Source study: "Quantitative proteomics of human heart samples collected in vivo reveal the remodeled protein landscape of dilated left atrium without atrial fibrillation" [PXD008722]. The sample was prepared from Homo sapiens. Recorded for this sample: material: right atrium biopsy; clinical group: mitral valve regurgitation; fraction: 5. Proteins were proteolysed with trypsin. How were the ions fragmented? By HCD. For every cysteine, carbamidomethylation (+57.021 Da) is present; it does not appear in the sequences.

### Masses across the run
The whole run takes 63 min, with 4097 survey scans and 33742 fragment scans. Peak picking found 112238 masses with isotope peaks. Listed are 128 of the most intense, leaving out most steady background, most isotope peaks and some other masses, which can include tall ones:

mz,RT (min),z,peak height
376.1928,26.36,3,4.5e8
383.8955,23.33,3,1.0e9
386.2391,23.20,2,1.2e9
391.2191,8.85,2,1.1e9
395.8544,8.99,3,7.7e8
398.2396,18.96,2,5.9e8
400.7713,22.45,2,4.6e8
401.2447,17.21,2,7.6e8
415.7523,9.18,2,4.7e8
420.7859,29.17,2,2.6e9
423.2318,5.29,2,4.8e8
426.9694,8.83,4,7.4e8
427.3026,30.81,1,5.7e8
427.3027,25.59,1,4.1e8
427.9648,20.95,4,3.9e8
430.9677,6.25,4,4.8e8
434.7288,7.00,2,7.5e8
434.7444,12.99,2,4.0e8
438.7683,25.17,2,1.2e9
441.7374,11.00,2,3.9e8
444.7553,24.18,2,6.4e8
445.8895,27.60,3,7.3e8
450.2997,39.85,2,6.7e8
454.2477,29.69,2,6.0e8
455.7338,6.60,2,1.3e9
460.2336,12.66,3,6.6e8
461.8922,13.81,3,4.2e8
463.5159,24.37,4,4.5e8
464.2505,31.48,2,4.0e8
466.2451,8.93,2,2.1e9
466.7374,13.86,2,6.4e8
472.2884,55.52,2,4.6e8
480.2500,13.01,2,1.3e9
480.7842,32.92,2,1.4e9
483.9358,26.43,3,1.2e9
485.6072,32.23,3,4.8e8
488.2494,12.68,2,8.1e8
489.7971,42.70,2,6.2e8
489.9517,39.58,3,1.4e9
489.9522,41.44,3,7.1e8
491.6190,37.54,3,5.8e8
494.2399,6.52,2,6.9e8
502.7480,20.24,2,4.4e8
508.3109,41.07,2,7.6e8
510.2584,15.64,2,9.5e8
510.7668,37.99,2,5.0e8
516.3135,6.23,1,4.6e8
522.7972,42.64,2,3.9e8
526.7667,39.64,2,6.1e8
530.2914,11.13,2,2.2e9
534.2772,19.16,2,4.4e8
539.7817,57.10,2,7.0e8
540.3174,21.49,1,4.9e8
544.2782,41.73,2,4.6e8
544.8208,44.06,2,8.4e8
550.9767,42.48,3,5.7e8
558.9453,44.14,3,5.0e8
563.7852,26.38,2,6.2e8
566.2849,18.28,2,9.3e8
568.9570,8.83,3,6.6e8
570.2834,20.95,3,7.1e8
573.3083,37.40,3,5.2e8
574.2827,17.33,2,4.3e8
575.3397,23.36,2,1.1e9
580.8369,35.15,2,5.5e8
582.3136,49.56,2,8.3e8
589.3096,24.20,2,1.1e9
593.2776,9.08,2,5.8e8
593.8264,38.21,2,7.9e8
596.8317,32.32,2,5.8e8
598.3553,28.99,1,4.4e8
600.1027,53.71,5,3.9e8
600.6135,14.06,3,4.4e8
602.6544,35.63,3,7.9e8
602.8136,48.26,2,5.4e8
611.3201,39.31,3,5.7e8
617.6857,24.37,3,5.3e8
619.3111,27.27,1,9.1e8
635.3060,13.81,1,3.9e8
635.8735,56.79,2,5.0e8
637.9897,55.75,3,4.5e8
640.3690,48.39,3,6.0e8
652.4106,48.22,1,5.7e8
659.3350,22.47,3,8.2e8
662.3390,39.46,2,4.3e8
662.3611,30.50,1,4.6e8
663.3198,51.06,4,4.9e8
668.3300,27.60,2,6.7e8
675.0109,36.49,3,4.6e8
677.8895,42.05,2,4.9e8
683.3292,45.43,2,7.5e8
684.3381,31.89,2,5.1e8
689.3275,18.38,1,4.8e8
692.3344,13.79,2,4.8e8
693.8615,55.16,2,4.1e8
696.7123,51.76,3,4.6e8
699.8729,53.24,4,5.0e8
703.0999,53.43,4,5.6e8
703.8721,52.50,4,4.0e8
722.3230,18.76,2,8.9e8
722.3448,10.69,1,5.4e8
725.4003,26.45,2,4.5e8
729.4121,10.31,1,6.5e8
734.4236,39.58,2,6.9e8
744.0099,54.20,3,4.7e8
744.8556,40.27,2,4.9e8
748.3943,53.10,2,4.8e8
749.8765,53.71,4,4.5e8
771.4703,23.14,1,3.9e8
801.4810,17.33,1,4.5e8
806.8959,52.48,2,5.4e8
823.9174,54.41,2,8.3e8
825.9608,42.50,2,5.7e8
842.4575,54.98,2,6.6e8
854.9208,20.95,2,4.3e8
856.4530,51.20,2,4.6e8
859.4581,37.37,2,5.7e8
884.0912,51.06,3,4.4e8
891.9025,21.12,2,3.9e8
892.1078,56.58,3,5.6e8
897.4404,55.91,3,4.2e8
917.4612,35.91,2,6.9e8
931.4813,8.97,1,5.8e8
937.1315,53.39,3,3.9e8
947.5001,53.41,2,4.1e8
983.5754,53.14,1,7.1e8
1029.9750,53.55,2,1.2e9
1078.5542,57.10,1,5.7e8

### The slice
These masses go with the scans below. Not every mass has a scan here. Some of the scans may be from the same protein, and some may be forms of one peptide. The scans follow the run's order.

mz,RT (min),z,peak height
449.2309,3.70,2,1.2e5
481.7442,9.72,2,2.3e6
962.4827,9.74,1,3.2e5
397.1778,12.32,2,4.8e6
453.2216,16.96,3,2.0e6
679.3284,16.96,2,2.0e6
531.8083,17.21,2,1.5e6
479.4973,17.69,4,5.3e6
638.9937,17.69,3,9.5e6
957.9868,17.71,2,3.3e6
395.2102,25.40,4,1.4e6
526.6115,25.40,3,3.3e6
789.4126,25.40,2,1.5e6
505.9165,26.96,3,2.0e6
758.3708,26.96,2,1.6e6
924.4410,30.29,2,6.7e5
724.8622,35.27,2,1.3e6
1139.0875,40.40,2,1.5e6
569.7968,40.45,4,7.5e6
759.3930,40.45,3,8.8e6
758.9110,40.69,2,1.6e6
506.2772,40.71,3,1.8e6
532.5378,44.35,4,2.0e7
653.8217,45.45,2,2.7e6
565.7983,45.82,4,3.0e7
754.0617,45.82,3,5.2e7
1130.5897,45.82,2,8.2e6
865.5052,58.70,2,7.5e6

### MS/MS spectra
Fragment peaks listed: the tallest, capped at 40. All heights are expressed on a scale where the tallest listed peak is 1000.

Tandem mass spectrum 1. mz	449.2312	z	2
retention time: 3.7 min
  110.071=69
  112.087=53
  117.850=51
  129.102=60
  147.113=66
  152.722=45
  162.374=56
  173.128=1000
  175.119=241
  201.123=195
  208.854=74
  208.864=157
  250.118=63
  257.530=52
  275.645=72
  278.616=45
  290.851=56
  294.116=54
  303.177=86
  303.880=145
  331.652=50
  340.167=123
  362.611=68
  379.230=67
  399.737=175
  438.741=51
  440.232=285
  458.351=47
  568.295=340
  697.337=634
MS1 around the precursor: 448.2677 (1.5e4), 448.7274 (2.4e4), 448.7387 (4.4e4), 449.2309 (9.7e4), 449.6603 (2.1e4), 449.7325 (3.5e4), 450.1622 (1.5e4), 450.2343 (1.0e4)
Assignments:
m/z 110.071: Imm-H
m/z 112.087: Imm-R-17
m/z 173.128: a2
m/z 175.119: y1
m/z 201.123: b2
m/z 303.177: y2
m/z 340.167: y5-18^2
m/z 440.232: y3
m/z 568.295: y4
m/z 697.337: y5
Peptide call: SLEQHQR
Assignment confidence: 90%
Protein: Multimerin-2 (MMRN2, Q9H8L6)

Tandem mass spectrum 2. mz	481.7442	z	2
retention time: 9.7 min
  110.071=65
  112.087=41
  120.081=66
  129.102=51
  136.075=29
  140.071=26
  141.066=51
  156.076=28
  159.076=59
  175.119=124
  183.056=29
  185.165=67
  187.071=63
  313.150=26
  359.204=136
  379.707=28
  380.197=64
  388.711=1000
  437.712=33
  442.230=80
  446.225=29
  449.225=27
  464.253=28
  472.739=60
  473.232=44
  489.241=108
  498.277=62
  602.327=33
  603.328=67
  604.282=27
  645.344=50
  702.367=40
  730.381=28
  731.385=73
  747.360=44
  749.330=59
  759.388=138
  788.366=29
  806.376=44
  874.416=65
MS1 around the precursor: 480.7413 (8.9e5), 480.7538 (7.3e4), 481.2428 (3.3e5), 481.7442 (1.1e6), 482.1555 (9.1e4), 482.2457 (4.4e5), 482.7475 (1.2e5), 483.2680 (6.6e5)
Assignments:
m/z 112.087: Imm-R-17
m/z 120.081: Imm-F
m/z 159.076: a2
m/z 175.119: y1
m/z 187.071: b2
m/z 359.204: y3
m/z 379.707: y7-18^2
m/z 380.197: y7-17^2
m/z 388.711: y7^2
m/z 437.712: y8-17^2
m/z 446.225: y8^2
m/z 472.739: p-18^2
m/z 473.232: p-17^2
m/z 498.277: y4-17
m/z 604.282: b6
m/z 645.344: y5-17
m/z 702.367: y6-17
m/z 759.388: y7-17
m/z 788.366: b8
m/z 874.416: y8-17
Peptide call: ADGGFRPSR
Assignment confidence: 98%
Protein: NAD kinase 2, mitochondrial (NADK2, Q4G0N4)

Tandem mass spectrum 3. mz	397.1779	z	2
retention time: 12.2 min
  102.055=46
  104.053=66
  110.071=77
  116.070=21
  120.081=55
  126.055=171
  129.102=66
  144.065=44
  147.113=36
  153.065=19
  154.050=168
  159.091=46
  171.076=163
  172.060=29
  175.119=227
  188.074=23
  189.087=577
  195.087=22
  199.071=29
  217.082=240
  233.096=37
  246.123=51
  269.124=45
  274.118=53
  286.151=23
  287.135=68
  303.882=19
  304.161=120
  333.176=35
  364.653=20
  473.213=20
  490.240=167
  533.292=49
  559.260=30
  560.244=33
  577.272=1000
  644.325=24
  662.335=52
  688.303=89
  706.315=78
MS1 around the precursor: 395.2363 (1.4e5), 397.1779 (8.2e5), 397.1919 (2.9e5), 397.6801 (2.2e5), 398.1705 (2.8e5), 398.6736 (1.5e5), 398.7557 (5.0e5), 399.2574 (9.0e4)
Assignments:
m/z 102.055: Imm-E
m/z 175.119: y1
m/z 189.087: a2
m/z 199.071: b2-18
m/z 217.082: b2
m/z 473.213: y4-17
m/z 490.240: y4
m/z 559.260: y5-18
m/z 560.244: y5-17
m/z 577.272: y5
m/z 688.303: y6-18
m/z 706.315: y6
Peptide call: SESSNNR
Assignment confidence: 70%
Protein: Trinucleotide repeat-containing gene 6A protein (TNRC6A, Q8NDV7), if the peptide is right

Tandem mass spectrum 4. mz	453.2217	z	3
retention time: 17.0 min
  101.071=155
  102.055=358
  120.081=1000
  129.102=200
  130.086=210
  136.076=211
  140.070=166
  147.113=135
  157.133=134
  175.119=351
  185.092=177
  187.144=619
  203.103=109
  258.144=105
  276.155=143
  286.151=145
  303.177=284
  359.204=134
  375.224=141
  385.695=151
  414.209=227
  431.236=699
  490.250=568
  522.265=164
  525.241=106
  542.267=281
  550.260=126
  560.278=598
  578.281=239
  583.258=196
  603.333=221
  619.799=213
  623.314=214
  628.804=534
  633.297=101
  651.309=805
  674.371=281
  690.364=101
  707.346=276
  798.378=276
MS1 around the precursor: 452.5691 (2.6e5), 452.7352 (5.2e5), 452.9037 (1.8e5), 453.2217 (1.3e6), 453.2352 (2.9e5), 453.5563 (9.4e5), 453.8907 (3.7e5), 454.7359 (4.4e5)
Assignments:
m/z 101.071: Imm-Q
m/z 102.055: Imm-E
m/z 120.081: Imm-F
m/z 136.076: Imm-Y
m/z 175.119: y1
m/z 185.092: b2-18
m/z 203.103: b2
m/z 286.151: y2-17
m/z 303.177: y2
m/z 359.204: b3
m/z 414.209: y3-17
m/z 431.236: y3
m/z 522.265: b4
m/z 542.267: y4-18
m/z 550.260: int(TRYE)
m/z 560.278: y4
m/z 578.281: y8^2
m/z 619.799: y9-18^2
m/z 623.314: a5
m/z 628.804: y9^2
m/z 633.297: b5-18
m/z 651.309: b5
m/z 707.346: y5
m/z 798.378: b6
Peptide call: TTRYEFEQQR
Assignment confidence: 99%
Protein: NAD kinase 2, mitochondrial (NADK2, Q4G0N4)

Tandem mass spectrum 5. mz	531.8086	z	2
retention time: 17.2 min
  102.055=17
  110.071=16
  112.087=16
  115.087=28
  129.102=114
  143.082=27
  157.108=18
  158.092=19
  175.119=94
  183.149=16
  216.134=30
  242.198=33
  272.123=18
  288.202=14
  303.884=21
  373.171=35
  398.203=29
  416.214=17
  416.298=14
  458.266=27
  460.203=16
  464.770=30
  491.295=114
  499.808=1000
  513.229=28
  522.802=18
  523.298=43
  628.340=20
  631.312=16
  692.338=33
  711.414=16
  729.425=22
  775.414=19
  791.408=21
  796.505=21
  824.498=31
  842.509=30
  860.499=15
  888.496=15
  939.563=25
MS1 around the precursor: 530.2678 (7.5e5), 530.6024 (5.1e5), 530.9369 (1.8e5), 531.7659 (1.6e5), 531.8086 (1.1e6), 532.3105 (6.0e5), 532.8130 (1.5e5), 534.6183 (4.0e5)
Assignments:
m/z 112.087: Imm-R-17
m/z 157.108: y1-18
m/z 158.092: y1-17
m/z 175.119: y1
m/z 242.198: a2
m/z 288.202: y2
m/z 458.266: y4-18
m/z 499.808: p-64^2
m/z 522.802: p-18^2
m/z 523.298: p-17^2
m/z 711.414: b7-64
m/z 729.425: y7-64
m/z 775.414: b7
m/z 824.498: b8-64
m/z 842.509: y8-64
m/z 860.499: a8
m/z 888.496: b8
Peptide call: RILM(ox)GSTLR
Assignment confidence: 90%
Protein: cAMP-dependent protein kinase type I-alpha regulatory subunit (PRKAR1A, P10644) (or a close relative)

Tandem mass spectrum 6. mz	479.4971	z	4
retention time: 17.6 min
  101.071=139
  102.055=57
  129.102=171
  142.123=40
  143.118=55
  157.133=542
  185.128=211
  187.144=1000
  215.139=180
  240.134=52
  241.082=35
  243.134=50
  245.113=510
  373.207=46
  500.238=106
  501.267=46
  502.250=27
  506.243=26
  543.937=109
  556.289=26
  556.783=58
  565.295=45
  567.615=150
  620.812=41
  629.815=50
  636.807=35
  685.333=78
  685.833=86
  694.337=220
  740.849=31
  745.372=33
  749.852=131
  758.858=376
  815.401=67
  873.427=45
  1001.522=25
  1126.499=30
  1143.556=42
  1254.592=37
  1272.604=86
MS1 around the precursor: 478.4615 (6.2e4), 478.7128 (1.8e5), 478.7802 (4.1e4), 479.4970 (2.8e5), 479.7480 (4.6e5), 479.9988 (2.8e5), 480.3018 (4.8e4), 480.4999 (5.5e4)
Assignments:
m/z 101.071: Imm-Q
m/z 102.055: Imm-E
m/z 157.133: int(LA-28)
m/z 185.128: int(LA)
m/z 187.144: a2
m/z 215.139: b2
m/z 243.134: int(LE)
m/z 245.113: y2
m/z 373.207: y3
m/z 501.267: y8^2
m/z 502.250: y4
m/z 506.243: y12^3
m/z 543.937: y13^3
m/z 556.289: y9-18^2
m/z 556.783: y9-17^2
m/z 565.295: y9^2
m/z 567.615: y14^3
m/z 620.812: y10-18^2
m/z 629.815: y10^2
m/z 685.333: y11-18^2
m/z 685.833: y11-18^2 iso1
m/z 694.337: y11^2
m/z 745.372: y6
m/z 749.852: y12-18^2
m/z 758.858: y12^2
m/z 815.401: y13^2
m/z 873.427: y7
m/z 1001.522: y8
Peptide call: TLALEEEQKQDKEKPE
Assignment confidence: 99%
Protein: Protein-cysteine N-palmitoyltransferase HHAT-like protein (HHATL, Q9HCP6)

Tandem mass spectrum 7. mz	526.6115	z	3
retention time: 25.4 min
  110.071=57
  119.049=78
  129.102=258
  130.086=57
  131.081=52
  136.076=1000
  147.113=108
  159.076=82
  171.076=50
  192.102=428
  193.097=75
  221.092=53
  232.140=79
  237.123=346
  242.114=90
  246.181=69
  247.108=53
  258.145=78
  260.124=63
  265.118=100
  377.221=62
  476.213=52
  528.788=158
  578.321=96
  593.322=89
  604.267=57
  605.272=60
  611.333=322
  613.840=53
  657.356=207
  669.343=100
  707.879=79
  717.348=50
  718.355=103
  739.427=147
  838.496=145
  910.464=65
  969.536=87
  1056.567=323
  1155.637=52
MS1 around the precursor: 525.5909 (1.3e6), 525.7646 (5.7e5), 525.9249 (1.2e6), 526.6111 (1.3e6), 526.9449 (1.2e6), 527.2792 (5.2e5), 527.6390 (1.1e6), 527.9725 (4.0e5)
Assignments:
m/z 110.071: Imm-H
m/z 129.102: y1-18
m/z 130.086: y1-17
m/z 131.081: int(SA-28)
m/z 136.076: Imm-Y
m/z 147.113: y1
m/z 159.076: int(SA)
m/z 237.123: a2
m/z 242.114: int(TSA-18)
m/z 246.181: y2
m/z 247.108: b2-18
m/z 258.145: int(SAV)
m/z 260.124: int(TSA)
m/z 265.118: b2
m/z 377.221: y3
m/z 528.788: y9^2
m/z 578.321: y10^2
m/z 611.333: y5
m/z 613.840: y11^2
m/z 657.356: y12^2
m/z 707.879: y13^2
m/z 739.427: y6
m/z 838.496: y7
m/z 969.536: y8
m/z 1056.567: y9
m/z 1155.637: y10
Peptide call: YTSAVSMVKPHMVK
Assignment confidence: 99%
Protein: Coenzyme Q-binding protein COQ10 homolog A, mitochondrial (COQ10A, Q96MF6)

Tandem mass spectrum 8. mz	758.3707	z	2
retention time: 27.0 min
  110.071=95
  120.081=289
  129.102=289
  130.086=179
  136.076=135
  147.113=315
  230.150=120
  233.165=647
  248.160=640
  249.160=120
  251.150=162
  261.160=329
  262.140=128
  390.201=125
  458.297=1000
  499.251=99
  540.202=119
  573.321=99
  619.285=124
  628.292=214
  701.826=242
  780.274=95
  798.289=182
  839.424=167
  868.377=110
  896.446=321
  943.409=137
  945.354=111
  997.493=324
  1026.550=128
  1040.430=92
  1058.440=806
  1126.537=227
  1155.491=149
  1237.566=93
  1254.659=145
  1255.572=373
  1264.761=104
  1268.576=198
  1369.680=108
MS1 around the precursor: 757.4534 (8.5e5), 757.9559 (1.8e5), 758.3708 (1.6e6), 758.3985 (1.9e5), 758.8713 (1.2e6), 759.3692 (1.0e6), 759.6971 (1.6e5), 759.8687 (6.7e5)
Assignments:
m/z 110.071: Imm-H
m/z 120.081: Imm-F
m/z 129.102: y1-18
m/z 130.086: y1-17
m/z 147.113: y1
m/z 230.150: y2-18
m/z 233.165: a2
m/z 248.160: y2
m/z 261.160: b2
m/z 390.201: b3
m/z 458.297: y4
m/z 499.251: y9^2
m/z 573.321: y5
m/z 619.285: y11-18^2
m/z 628.292: y11^2
m/z 701.826: y12^2
m/z 839.424: y7
m/z 896.446: y8
m/z 943.409: b8
m/z 997.493: y9
m/z 1040.430: b9-18
m/z 1058.440: b9
m/z 1126.537: y10
m/z 1155.491: b10
m/z 1237.566: y11-18
m/z 1255.572: y11
m/z 1268.576: b11
Peptide call: LFEETGHEDPITK
Assignment confidence: 99%
Protein: Prolyl endopeptidase-like (PREPL, Q4J6C6)

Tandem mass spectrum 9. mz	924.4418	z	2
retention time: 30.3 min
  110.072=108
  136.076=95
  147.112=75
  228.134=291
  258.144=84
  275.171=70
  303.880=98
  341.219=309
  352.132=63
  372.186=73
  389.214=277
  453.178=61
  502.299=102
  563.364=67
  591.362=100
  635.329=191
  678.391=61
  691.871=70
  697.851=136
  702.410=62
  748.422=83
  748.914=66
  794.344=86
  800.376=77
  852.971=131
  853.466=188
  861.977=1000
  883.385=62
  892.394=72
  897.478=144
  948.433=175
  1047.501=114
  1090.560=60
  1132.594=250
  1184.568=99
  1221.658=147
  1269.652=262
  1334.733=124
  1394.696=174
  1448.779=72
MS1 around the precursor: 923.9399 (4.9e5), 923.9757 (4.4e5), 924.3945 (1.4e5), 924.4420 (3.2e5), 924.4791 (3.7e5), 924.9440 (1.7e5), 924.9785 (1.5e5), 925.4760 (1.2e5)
Assignments:
m/z 110.072: Imm-H
m/z 136.076: Imm-Y
m/z 147.112: y1
m/z 352.132: b3
m/z 453.178: b4
m/z 697.851: y12^2
m/z 794.344: b14^2
m/z 800.376: b7
m/z 948.433: y8
m/z 1047.501: y9
m/z 1184.568: y10
m/z 1394.696: y12
Peptide call: MGYTPLHVGCHYGNIK via the M+1 peak
Assignment confidence: 90%
Protein: Ankyrin-3 (ANK3, Q12955)

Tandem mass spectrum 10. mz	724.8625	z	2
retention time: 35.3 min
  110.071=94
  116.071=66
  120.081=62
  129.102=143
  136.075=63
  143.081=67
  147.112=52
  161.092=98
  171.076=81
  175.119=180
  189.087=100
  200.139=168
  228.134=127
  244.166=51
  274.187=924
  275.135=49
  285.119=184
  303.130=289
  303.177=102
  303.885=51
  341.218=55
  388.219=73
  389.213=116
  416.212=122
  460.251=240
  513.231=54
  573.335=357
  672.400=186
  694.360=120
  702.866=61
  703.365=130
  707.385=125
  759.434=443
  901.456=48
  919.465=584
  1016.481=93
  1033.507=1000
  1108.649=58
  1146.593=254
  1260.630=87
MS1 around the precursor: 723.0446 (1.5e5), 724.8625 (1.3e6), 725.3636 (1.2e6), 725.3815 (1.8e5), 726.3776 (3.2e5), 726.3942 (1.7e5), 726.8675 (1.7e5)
Assignments:
m/z 161.092: a2
m/z 171.076: b2-18
m/z 175.119: y1
m/z 189.087: b2
m/z 200.139: int(NL-28)
m/z 228.134: int(NL)
m/z 274.187: y2
m/z 275.135: a3
m/z 285.119: b3-18
m/z 303.130: b3
m/z 388.219: a4
m/z 389.213: y3
m/z 416.212: b4
m/z 460.251: y4
m/z 513.231: b5-17
m/z 573.335: y5
m/z 672.400: y6
m/z 759.434: y7
m/z 901.456: y8-18
m/z 919.465: y8
m/z 1016.481: y9-17
m/z 1033.507: y9
m/z 1146.593: y10
m/z 1260.630: y11
Peptide call: STNLNCSVIADVR
Assignment confidence: 99%
Protein: Large ribosomal subunit protein mL53 (MRPL53, Q96EL3)

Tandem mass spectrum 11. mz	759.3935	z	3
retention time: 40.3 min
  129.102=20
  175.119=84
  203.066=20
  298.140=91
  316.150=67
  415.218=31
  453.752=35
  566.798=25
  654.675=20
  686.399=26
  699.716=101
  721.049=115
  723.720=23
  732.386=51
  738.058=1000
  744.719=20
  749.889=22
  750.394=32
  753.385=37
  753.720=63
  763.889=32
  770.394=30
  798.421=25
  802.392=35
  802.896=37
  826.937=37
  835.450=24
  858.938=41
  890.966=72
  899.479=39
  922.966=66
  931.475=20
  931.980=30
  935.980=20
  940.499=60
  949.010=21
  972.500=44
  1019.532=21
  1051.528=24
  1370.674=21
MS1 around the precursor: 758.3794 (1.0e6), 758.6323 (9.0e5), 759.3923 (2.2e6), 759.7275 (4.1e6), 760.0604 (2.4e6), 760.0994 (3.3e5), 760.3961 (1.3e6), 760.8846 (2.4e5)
Assignments:
m/z 175.119: y1
m/z 203.066: b2
m/z 298.140: b3-18
m/z 316.150: b3
m/z 415.218: b4
m/z 453.752: y7^2
m/z 566.798: y9^2
m/z 686.399: y6-64
m/z 721.049: y18^3
m/z 738.058: p-64^3
m/z 750.394: y6
m/z 753.385: p-18^3
m/z 753.720: p-17^3
m/z 763.889: b13^2
m/z 802.392: y13-17^2
m/z 802.896: y13-17^2 iso1
m/z 858.938: y14-17^2
m/z 899.479: y15-64^2
m/z 922.966: y15-17^2
m/z 931.475: y15^2
m/z 931.980: y15^2 iso1
m/z 972.500: y16-17^2
m/z 1051.528: b18^2
m/z 1370.674: b12
Peptide call: DSIVQLCTARPERPM(ox)AFLR
Assignment confidence: 90%
Protein: cAMP-dependent protein kinase type I-alpha regulatory subunit (PRKAR1A, P10644)

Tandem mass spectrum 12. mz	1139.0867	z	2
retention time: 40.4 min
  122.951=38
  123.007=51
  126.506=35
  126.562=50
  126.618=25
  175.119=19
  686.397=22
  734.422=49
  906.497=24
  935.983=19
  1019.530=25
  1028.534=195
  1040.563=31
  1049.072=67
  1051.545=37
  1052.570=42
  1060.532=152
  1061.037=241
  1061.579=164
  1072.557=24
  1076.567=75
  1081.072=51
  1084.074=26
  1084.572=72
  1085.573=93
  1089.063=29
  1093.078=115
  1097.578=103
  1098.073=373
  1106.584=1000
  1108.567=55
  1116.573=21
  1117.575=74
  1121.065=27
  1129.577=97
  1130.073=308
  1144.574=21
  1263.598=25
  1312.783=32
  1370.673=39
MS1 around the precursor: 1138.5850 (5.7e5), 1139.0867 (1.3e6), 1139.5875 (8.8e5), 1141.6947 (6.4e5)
Assignments:
m/z 175.119: y1
m/z 686.397: y6-64
m/z 906.497: y7
m/z 1049.072: y18-64^2
m/z 1072.557: y18-17^2
m/z 1081.072: y18^2
m/z 1106.584: p-64^2
m/z 1129.577: p-18^2
m/z 1130.073: p-17^2
m/z 1144.574: b10
m/z 1370.673: b12
Peptide call: DSIVQLCTARPERPM(ox)AFLR via the M+1 peak
Assignment confidence: 55%
Protein: cAMP-dependent protein kinase type I-alpha regulatory subunit (PRKAR1A, P10644), if the peptide is right

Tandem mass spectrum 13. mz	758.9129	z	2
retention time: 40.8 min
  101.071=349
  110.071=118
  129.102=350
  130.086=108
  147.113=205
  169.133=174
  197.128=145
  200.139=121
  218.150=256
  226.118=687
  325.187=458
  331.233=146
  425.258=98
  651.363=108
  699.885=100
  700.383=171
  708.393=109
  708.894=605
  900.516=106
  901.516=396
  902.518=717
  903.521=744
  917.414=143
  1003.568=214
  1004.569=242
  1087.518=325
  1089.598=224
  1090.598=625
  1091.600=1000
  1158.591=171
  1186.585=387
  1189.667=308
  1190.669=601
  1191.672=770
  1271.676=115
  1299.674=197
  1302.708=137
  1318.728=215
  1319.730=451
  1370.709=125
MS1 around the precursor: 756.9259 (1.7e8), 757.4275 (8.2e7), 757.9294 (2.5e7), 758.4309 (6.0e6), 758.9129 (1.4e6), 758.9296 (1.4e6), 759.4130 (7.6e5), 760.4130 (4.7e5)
Assignments:
m/z 129.102: y1-18
m/z 130.086: y1-17
m/z 147.113: y1
m/z 200.139: y2-18
m/z 218.150: y2
m/z 331.233: y3
m/z 917.414: b8
m/z 1087.518: b10
m/z 1158.591: a11
m/z 1186.585: b11
m/z 1271.676: a12
m/z 1299.674: b12
m/z 1370.709: b13
Peptide call: DNMLRGTEIGVLAK
Assignment confidence: 90%
Protein: GTP:AMP phosphotransferase AK3, mitochondrial (AK3, Q9UIJ7)

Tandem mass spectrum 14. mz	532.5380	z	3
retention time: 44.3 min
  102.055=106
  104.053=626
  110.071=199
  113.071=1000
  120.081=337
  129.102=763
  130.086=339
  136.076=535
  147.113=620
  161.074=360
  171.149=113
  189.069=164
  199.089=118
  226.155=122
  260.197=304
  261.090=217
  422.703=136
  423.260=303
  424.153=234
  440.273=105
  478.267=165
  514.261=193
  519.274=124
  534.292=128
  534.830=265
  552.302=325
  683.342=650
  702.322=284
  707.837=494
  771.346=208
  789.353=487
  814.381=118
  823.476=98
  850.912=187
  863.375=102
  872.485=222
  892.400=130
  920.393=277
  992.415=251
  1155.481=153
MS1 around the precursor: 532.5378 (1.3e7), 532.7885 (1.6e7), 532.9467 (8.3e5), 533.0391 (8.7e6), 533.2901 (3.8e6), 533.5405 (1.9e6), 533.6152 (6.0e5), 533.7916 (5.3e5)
Assignments: no assignments
Peptide call: no peptide assigned

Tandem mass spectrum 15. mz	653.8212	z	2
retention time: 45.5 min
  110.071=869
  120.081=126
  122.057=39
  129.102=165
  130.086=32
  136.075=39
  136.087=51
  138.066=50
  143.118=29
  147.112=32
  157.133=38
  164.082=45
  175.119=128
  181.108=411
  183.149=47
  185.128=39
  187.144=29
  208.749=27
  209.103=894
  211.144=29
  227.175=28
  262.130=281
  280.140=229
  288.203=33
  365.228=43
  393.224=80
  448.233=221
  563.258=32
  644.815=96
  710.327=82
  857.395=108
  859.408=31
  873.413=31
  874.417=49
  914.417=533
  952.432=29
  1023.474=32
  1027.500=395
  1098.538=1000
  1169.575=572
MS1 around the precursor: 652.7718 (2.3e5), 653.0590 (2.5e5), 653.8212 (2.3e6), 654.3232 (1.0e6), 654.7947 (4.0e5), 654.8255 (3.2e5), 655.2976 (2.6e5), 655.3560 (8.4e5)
Assignments:
m/z 110.071: Imm-H
m/z 120.081: Imm-F
m/z 157.133: int(AL-28)
m/z 175.119: y1
m/z 181.108: a2
m/z 185.128: int(AL)
m/z 209.103: b2
m/z 262.130: b3-18
m/z 280.140: b3
m/z 288.203: y2
m/z 365.228: a4
m/z 393.224: b4
m/z 448.233: y3
m/z 563.258: y4
m/z 644.815: p-18^2
m/z 710.327: y5
m/z 857.395: y6
m/z 859.408: b8
m/z 914.417: y7
m/z 1027.500: y8
m/z 1098.538: y9
m/z 1169.575: y10
Peptide call: HAALGFFDCLR
Assignment confidence: 99%
Protein: Dehydrogenase/reductase SDR family member 7C (DHRS7C, A6NNS2)

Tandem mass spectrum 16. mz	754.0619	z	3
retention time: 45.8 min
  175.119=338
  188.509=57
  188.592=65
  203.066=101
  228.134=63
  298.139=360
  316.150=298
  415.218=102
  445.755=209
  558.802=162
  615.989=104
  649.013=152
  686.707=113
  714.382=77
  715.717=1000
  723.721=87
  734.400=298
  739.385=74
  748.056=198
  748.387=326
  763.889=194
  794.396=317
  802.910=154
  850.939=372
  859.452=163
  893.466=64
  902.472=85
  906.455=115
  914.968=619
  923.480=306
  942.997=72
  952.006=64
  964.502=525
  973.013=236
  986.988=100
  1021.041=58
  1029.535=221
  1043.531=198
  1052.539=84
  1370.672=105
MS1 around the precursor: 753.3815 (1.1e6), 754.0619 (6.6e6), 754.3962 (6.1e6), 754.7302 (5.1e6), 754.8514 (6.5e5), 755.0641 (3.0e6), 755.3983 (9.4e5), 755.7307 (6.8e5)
Relative to scan 11, the neutral mass is about 15.99 Da lighter. Recurring here: that scan's b2, b3, b4, b12, b13^2 and y1. Moved by the same mass, divided by the ion's charge: scan 11's b18^2 to 1043.531, y6 to 734.400, y7^2 to 445.755, y9^2 to 558.802, y15^2 to 923.480.
Assignments:
m/z 175.119: y1
m/z 203.066: b2
m/z 228.134: int(VQ)
m/z 298.139: b3-18
m/z 316.150: b3
m/z 415.218: b4
m/z 445.755: y7^2
m/z 558.802: y9^2
m/z 649.013: y16^3
m/z 686.707: y17^3
m/z 714.382: y12-17^2
m/z 715.717: y18^3
m/z 734.400: y6
m/z 748.056: p-18^3
m/z 748.387: p-17^3
m/z 763.889: b13^2
m/z 794.396: y13-17^2
m/z 802.910: y13^2
m/z 850.939: y14-17^2
m/z 859.452: y14^2
m/z 914.968: y15-17^2
m/z 923.480: y15^2
m/z 964.502: y16-17^2
m/z 973.013: y16^2
m/z 986.988: b17^2
m/z 1021.041: y17-17^2
m/z 1043.531: b18^2
m/z 1370.672: b12
Peptide call: DSIVQLCTARPERPMAFLR
Assignment confidence: 99%
Protein: cAMP-dependent protein kinase type I-alpha regulatory subunit (PRKAR1A, P10644)

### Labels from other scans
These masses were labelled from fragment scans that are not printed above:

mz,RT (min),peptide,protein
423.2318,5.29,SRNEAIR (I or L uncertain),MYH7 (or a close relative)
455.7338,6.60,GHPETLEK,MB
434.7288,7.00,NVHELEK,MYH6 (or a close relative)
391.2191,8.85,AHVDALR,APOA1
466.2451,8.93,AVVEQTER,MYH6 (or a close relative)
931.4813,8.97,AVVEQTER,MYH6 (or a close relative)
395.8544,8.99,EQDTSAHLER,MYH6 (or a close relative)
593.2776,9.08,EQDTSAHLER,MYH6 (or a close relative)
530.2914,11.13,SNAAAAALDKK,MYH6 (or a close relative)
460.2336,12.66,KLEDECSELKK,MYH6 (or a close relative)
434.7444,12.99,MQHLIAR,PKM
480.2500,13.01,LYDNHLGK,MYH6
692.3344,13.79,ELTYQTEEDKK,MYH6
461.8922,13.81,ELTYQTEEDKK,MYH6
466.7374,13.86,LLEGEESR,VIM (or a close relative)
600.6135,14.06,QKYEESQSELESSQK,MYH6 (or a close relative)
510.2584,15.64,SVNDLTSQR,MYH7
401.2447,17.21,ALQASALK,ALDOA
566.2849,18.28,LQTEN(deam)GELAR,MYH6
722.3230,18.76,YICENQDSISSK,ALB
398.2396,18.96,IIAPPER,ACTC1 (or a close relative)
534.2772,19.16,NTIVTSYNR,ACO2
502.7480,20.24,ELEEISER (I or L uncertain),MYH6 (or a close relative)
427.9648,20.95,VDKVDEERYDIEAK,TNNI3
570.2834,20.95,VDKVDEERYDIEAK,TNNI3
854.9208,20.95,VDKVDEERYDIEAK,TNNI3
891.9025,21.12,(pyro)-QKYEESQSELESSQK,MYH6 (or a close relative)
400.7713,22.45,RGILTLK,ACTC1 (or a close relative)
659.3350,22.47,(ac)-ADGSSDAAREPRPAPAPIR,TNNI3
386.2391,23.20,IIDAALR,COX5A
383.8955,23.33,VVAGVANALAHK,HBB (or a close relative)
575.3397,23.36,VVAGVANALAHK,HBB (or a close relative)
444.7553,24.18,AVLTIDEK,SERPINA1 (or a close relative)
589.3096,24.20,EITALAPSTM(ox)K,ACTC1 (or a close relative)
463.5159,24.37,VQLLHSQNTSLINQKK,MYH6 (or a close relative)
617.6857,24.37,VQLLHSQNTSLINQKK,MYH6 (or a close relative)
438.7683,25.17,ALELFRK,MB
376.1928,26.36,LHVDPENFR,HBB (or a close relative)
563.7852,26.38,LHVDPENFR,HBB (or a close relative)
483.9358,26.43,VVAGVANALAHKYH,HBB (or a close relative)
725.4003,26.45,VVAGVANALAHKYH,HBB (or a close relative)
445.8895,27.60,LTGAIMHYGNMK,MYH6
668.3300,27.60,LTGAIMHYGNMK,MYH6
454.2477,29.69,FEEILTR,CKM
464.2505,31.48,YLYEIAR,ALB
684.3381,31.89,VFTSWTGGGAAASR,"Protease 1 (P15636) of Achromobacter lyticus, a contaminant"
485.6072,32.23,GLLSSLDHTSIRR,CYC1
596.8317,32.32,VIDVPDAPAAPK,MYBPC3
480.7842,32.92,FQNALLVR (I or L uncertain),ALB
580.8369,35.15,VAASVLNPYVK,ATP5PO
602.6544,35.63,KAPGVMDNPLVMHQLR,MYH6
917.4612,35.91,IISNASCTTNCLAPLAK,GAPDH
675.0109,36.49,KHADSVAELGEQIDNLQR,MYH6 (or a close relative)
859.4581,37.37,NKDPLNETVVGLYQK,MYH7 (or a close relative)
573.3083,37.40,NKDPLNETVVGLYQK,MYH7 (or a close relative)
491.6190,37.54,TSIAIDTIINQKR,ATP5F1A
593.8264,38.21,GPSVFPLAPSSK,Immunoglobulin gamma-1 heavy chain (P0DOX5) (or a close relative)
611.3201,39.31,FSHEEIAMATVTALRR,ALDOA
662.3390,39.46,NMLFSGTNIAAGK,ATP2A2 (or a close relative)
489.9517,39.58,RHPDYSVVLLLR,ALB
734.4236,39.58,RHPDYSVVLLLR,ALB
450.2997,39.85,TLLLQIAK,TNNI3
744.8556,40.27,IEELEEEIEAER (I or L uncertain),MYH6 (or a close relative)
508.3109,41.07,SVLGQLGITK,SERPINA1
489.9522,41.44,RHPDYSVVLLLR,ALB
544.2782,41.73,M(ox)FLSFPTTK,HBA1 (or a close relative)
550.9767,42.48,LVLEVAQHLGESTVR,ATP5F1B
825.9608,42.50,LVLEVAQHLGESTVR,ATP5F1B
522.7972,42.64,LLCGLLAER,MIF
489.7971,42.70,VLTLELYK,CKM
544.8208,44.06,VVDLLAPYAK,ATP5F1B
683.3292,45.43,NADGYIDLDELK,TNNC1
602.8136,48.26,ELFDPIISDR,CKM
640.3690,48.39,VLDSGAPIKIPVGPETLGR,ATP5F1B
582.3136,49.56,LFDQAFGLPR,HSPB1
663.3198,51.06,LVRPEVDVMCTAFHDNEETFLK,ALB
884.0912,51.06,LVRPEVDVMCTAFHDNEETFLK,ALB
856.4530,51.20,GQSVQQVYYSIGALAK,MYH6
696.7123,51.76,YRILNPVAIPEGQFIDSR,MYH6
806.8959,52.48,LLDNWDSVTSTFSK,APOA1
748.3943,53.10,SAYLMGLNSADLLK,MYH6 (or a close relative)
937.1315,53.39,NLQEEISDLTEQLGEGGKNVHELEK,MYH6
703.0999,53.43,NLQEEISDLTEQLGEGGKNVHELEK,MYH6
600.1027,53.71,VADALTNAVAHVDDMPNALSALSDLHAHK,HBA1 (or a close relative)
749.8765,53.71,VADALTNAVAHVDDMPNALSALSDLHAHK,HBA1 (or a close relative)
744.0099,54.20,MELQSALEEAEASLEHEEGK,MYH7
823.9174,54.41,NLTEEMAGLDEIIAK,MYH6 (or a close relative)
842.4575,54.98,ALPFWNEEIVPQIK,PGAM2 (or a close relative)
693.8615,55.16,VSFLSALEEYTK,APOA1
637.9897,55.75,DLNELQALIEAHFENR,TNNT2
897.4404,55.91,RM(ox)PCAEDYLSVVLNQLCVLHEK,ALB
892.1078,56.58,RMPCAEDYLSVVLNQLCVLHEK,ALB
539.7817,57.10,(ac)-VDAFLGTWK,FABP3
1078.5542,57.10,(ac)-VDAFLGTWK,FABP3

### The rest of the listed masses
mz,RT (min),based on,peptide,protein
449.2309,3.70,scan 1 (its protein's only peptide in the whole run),SLEQHQR,MMRN2 (rests on one peptide)
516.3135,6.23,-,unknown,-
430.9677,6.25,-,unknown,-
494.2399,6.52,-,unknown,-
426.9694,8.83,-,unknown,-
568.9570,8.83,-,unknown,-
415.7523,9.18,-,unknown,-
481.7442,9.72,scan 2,ADGGFRPSR,NADK2
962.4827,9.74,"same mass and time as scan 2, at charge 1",ADGGFRPSR,NADK2
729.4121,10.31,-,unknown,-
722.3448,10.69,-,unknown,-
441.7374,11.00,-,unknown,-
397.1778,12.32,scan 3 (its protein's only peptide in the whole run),SESSNNR (uncertain),"TNRC6A, if the peptide is right (rests on one peptide)"
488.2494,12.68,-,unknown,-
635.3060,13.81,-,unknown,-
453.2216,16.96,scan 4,TTRYEFEQQR,NADK2
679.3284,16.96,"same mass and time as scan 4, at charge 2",TTRYEFEQQR,NADK2
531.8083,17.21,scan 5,RILM(ox)GSTLR,PRKAR1A (or a close relative)
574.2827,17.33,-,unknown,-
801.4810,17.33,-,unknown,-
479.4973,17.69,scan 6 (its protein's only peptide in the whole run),TLALEEEQKQDKEKPE,HHATL (rests on one peptide)
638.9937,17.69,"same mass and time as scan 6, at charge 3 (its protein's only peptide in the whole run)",TLALEEEQKQDKEKPE,HHATL (rests on one peptide)
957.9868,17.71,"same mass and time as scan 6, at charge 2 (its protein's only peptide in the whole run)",TLALEEEQKQDKEKPE,HHATL (rests on one peptide)
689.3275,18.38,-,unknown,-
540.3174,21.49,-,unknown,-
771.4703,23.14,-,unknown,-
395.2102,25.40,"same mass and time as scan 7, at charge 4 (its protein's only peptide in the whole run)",YTSAVSMVKPHMVK,COQ10A (rests on one peptide)
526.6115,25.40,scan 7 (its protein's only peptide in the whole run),YTSAVSMVKPHMVK,COQ10A (rests on one peptide)
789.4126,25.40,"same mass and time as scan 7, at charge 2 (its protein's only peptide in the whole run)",YTSAVSMVKPHMVK,COQ10A (rests on one peptide)
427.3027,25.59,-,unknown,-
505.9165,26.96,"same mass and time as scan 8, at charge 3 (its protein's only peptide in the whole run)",LFEETGHEDPITK,PREPL (rests on one peptide)
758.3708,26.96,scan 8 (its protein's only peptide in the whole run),LFEETGHEDPITK,PREPL (rests on one peptide)
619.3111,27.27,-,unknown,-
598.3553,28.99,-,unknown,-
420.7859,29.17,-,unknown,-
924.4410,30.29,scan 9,MGYTPLHVGCHYGNIK via the M+1 peak,ANK3
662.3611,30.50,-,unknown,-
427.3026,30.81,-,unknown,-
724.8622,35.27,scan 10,STNLNCSVIADVR,MRPL53
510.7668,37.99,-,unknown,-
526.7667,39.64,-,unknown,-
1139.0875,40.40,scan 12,DSIVQLCTARPERPM(ox)AFLR via the M+1 peak (uncertain),"PRKAR1A, if the peptide is right"
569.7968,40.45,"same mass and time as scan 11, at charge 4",DSIVQLCTARPERPM(ox)AFLR,PRKAR1A
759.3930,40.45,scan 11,DSIVQLCTARPERPM(ox)AFLR,PRKAR1A
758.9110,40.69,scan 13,DNMLRGTEIGVLAK,AK3
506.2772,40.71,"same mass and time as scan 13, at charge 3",DNMLRGTEIGVLAK,AK3
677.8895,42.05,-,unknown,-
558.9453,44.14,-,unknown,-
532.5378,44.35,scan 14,unknown,-
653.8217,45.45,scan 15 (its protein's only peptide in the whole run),HAALGFFDCLR,DHRS7C (rests on one peptide)
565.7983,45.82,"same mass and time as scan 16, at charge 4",DSIVQLCTARPERPMAFLR,PRKAR1A
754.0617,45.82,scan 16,DSIVQLCTARPERPMAFLR,PRKAR1A
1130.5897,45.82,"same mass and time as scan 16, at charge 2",DSIVQLCTARPERPMAFLR,PRKAR1A
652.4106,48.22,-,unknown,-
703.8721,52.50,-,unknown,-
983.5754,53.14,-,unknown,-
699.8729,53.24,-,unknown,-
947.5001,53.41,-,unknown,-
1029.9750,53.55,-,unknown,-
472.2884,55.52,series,"likely a PEG-type polymer or detergent, one of a series 44.026 Da apart in neutral mass",-
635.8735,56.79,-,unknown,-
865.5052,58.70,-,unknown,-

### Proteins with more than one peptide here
- Scans 2 and 4: 2 peptides of NAD kinase 2, mitochondrial (NADK2, Q4G0N4). These scans cover residues 62-70 and 77-86 of its 442 residues.
- Scans 5, 11 and 16: 2 peptides of cAMP-dependent protein kinase type I-alpha regulatory subunit (PRKAR1A, P10644). These scans cover residues 33-51 and 233-241 of its 381 residues. 1 of the peptides could also come from a close relative. Scan 12 may belong here too.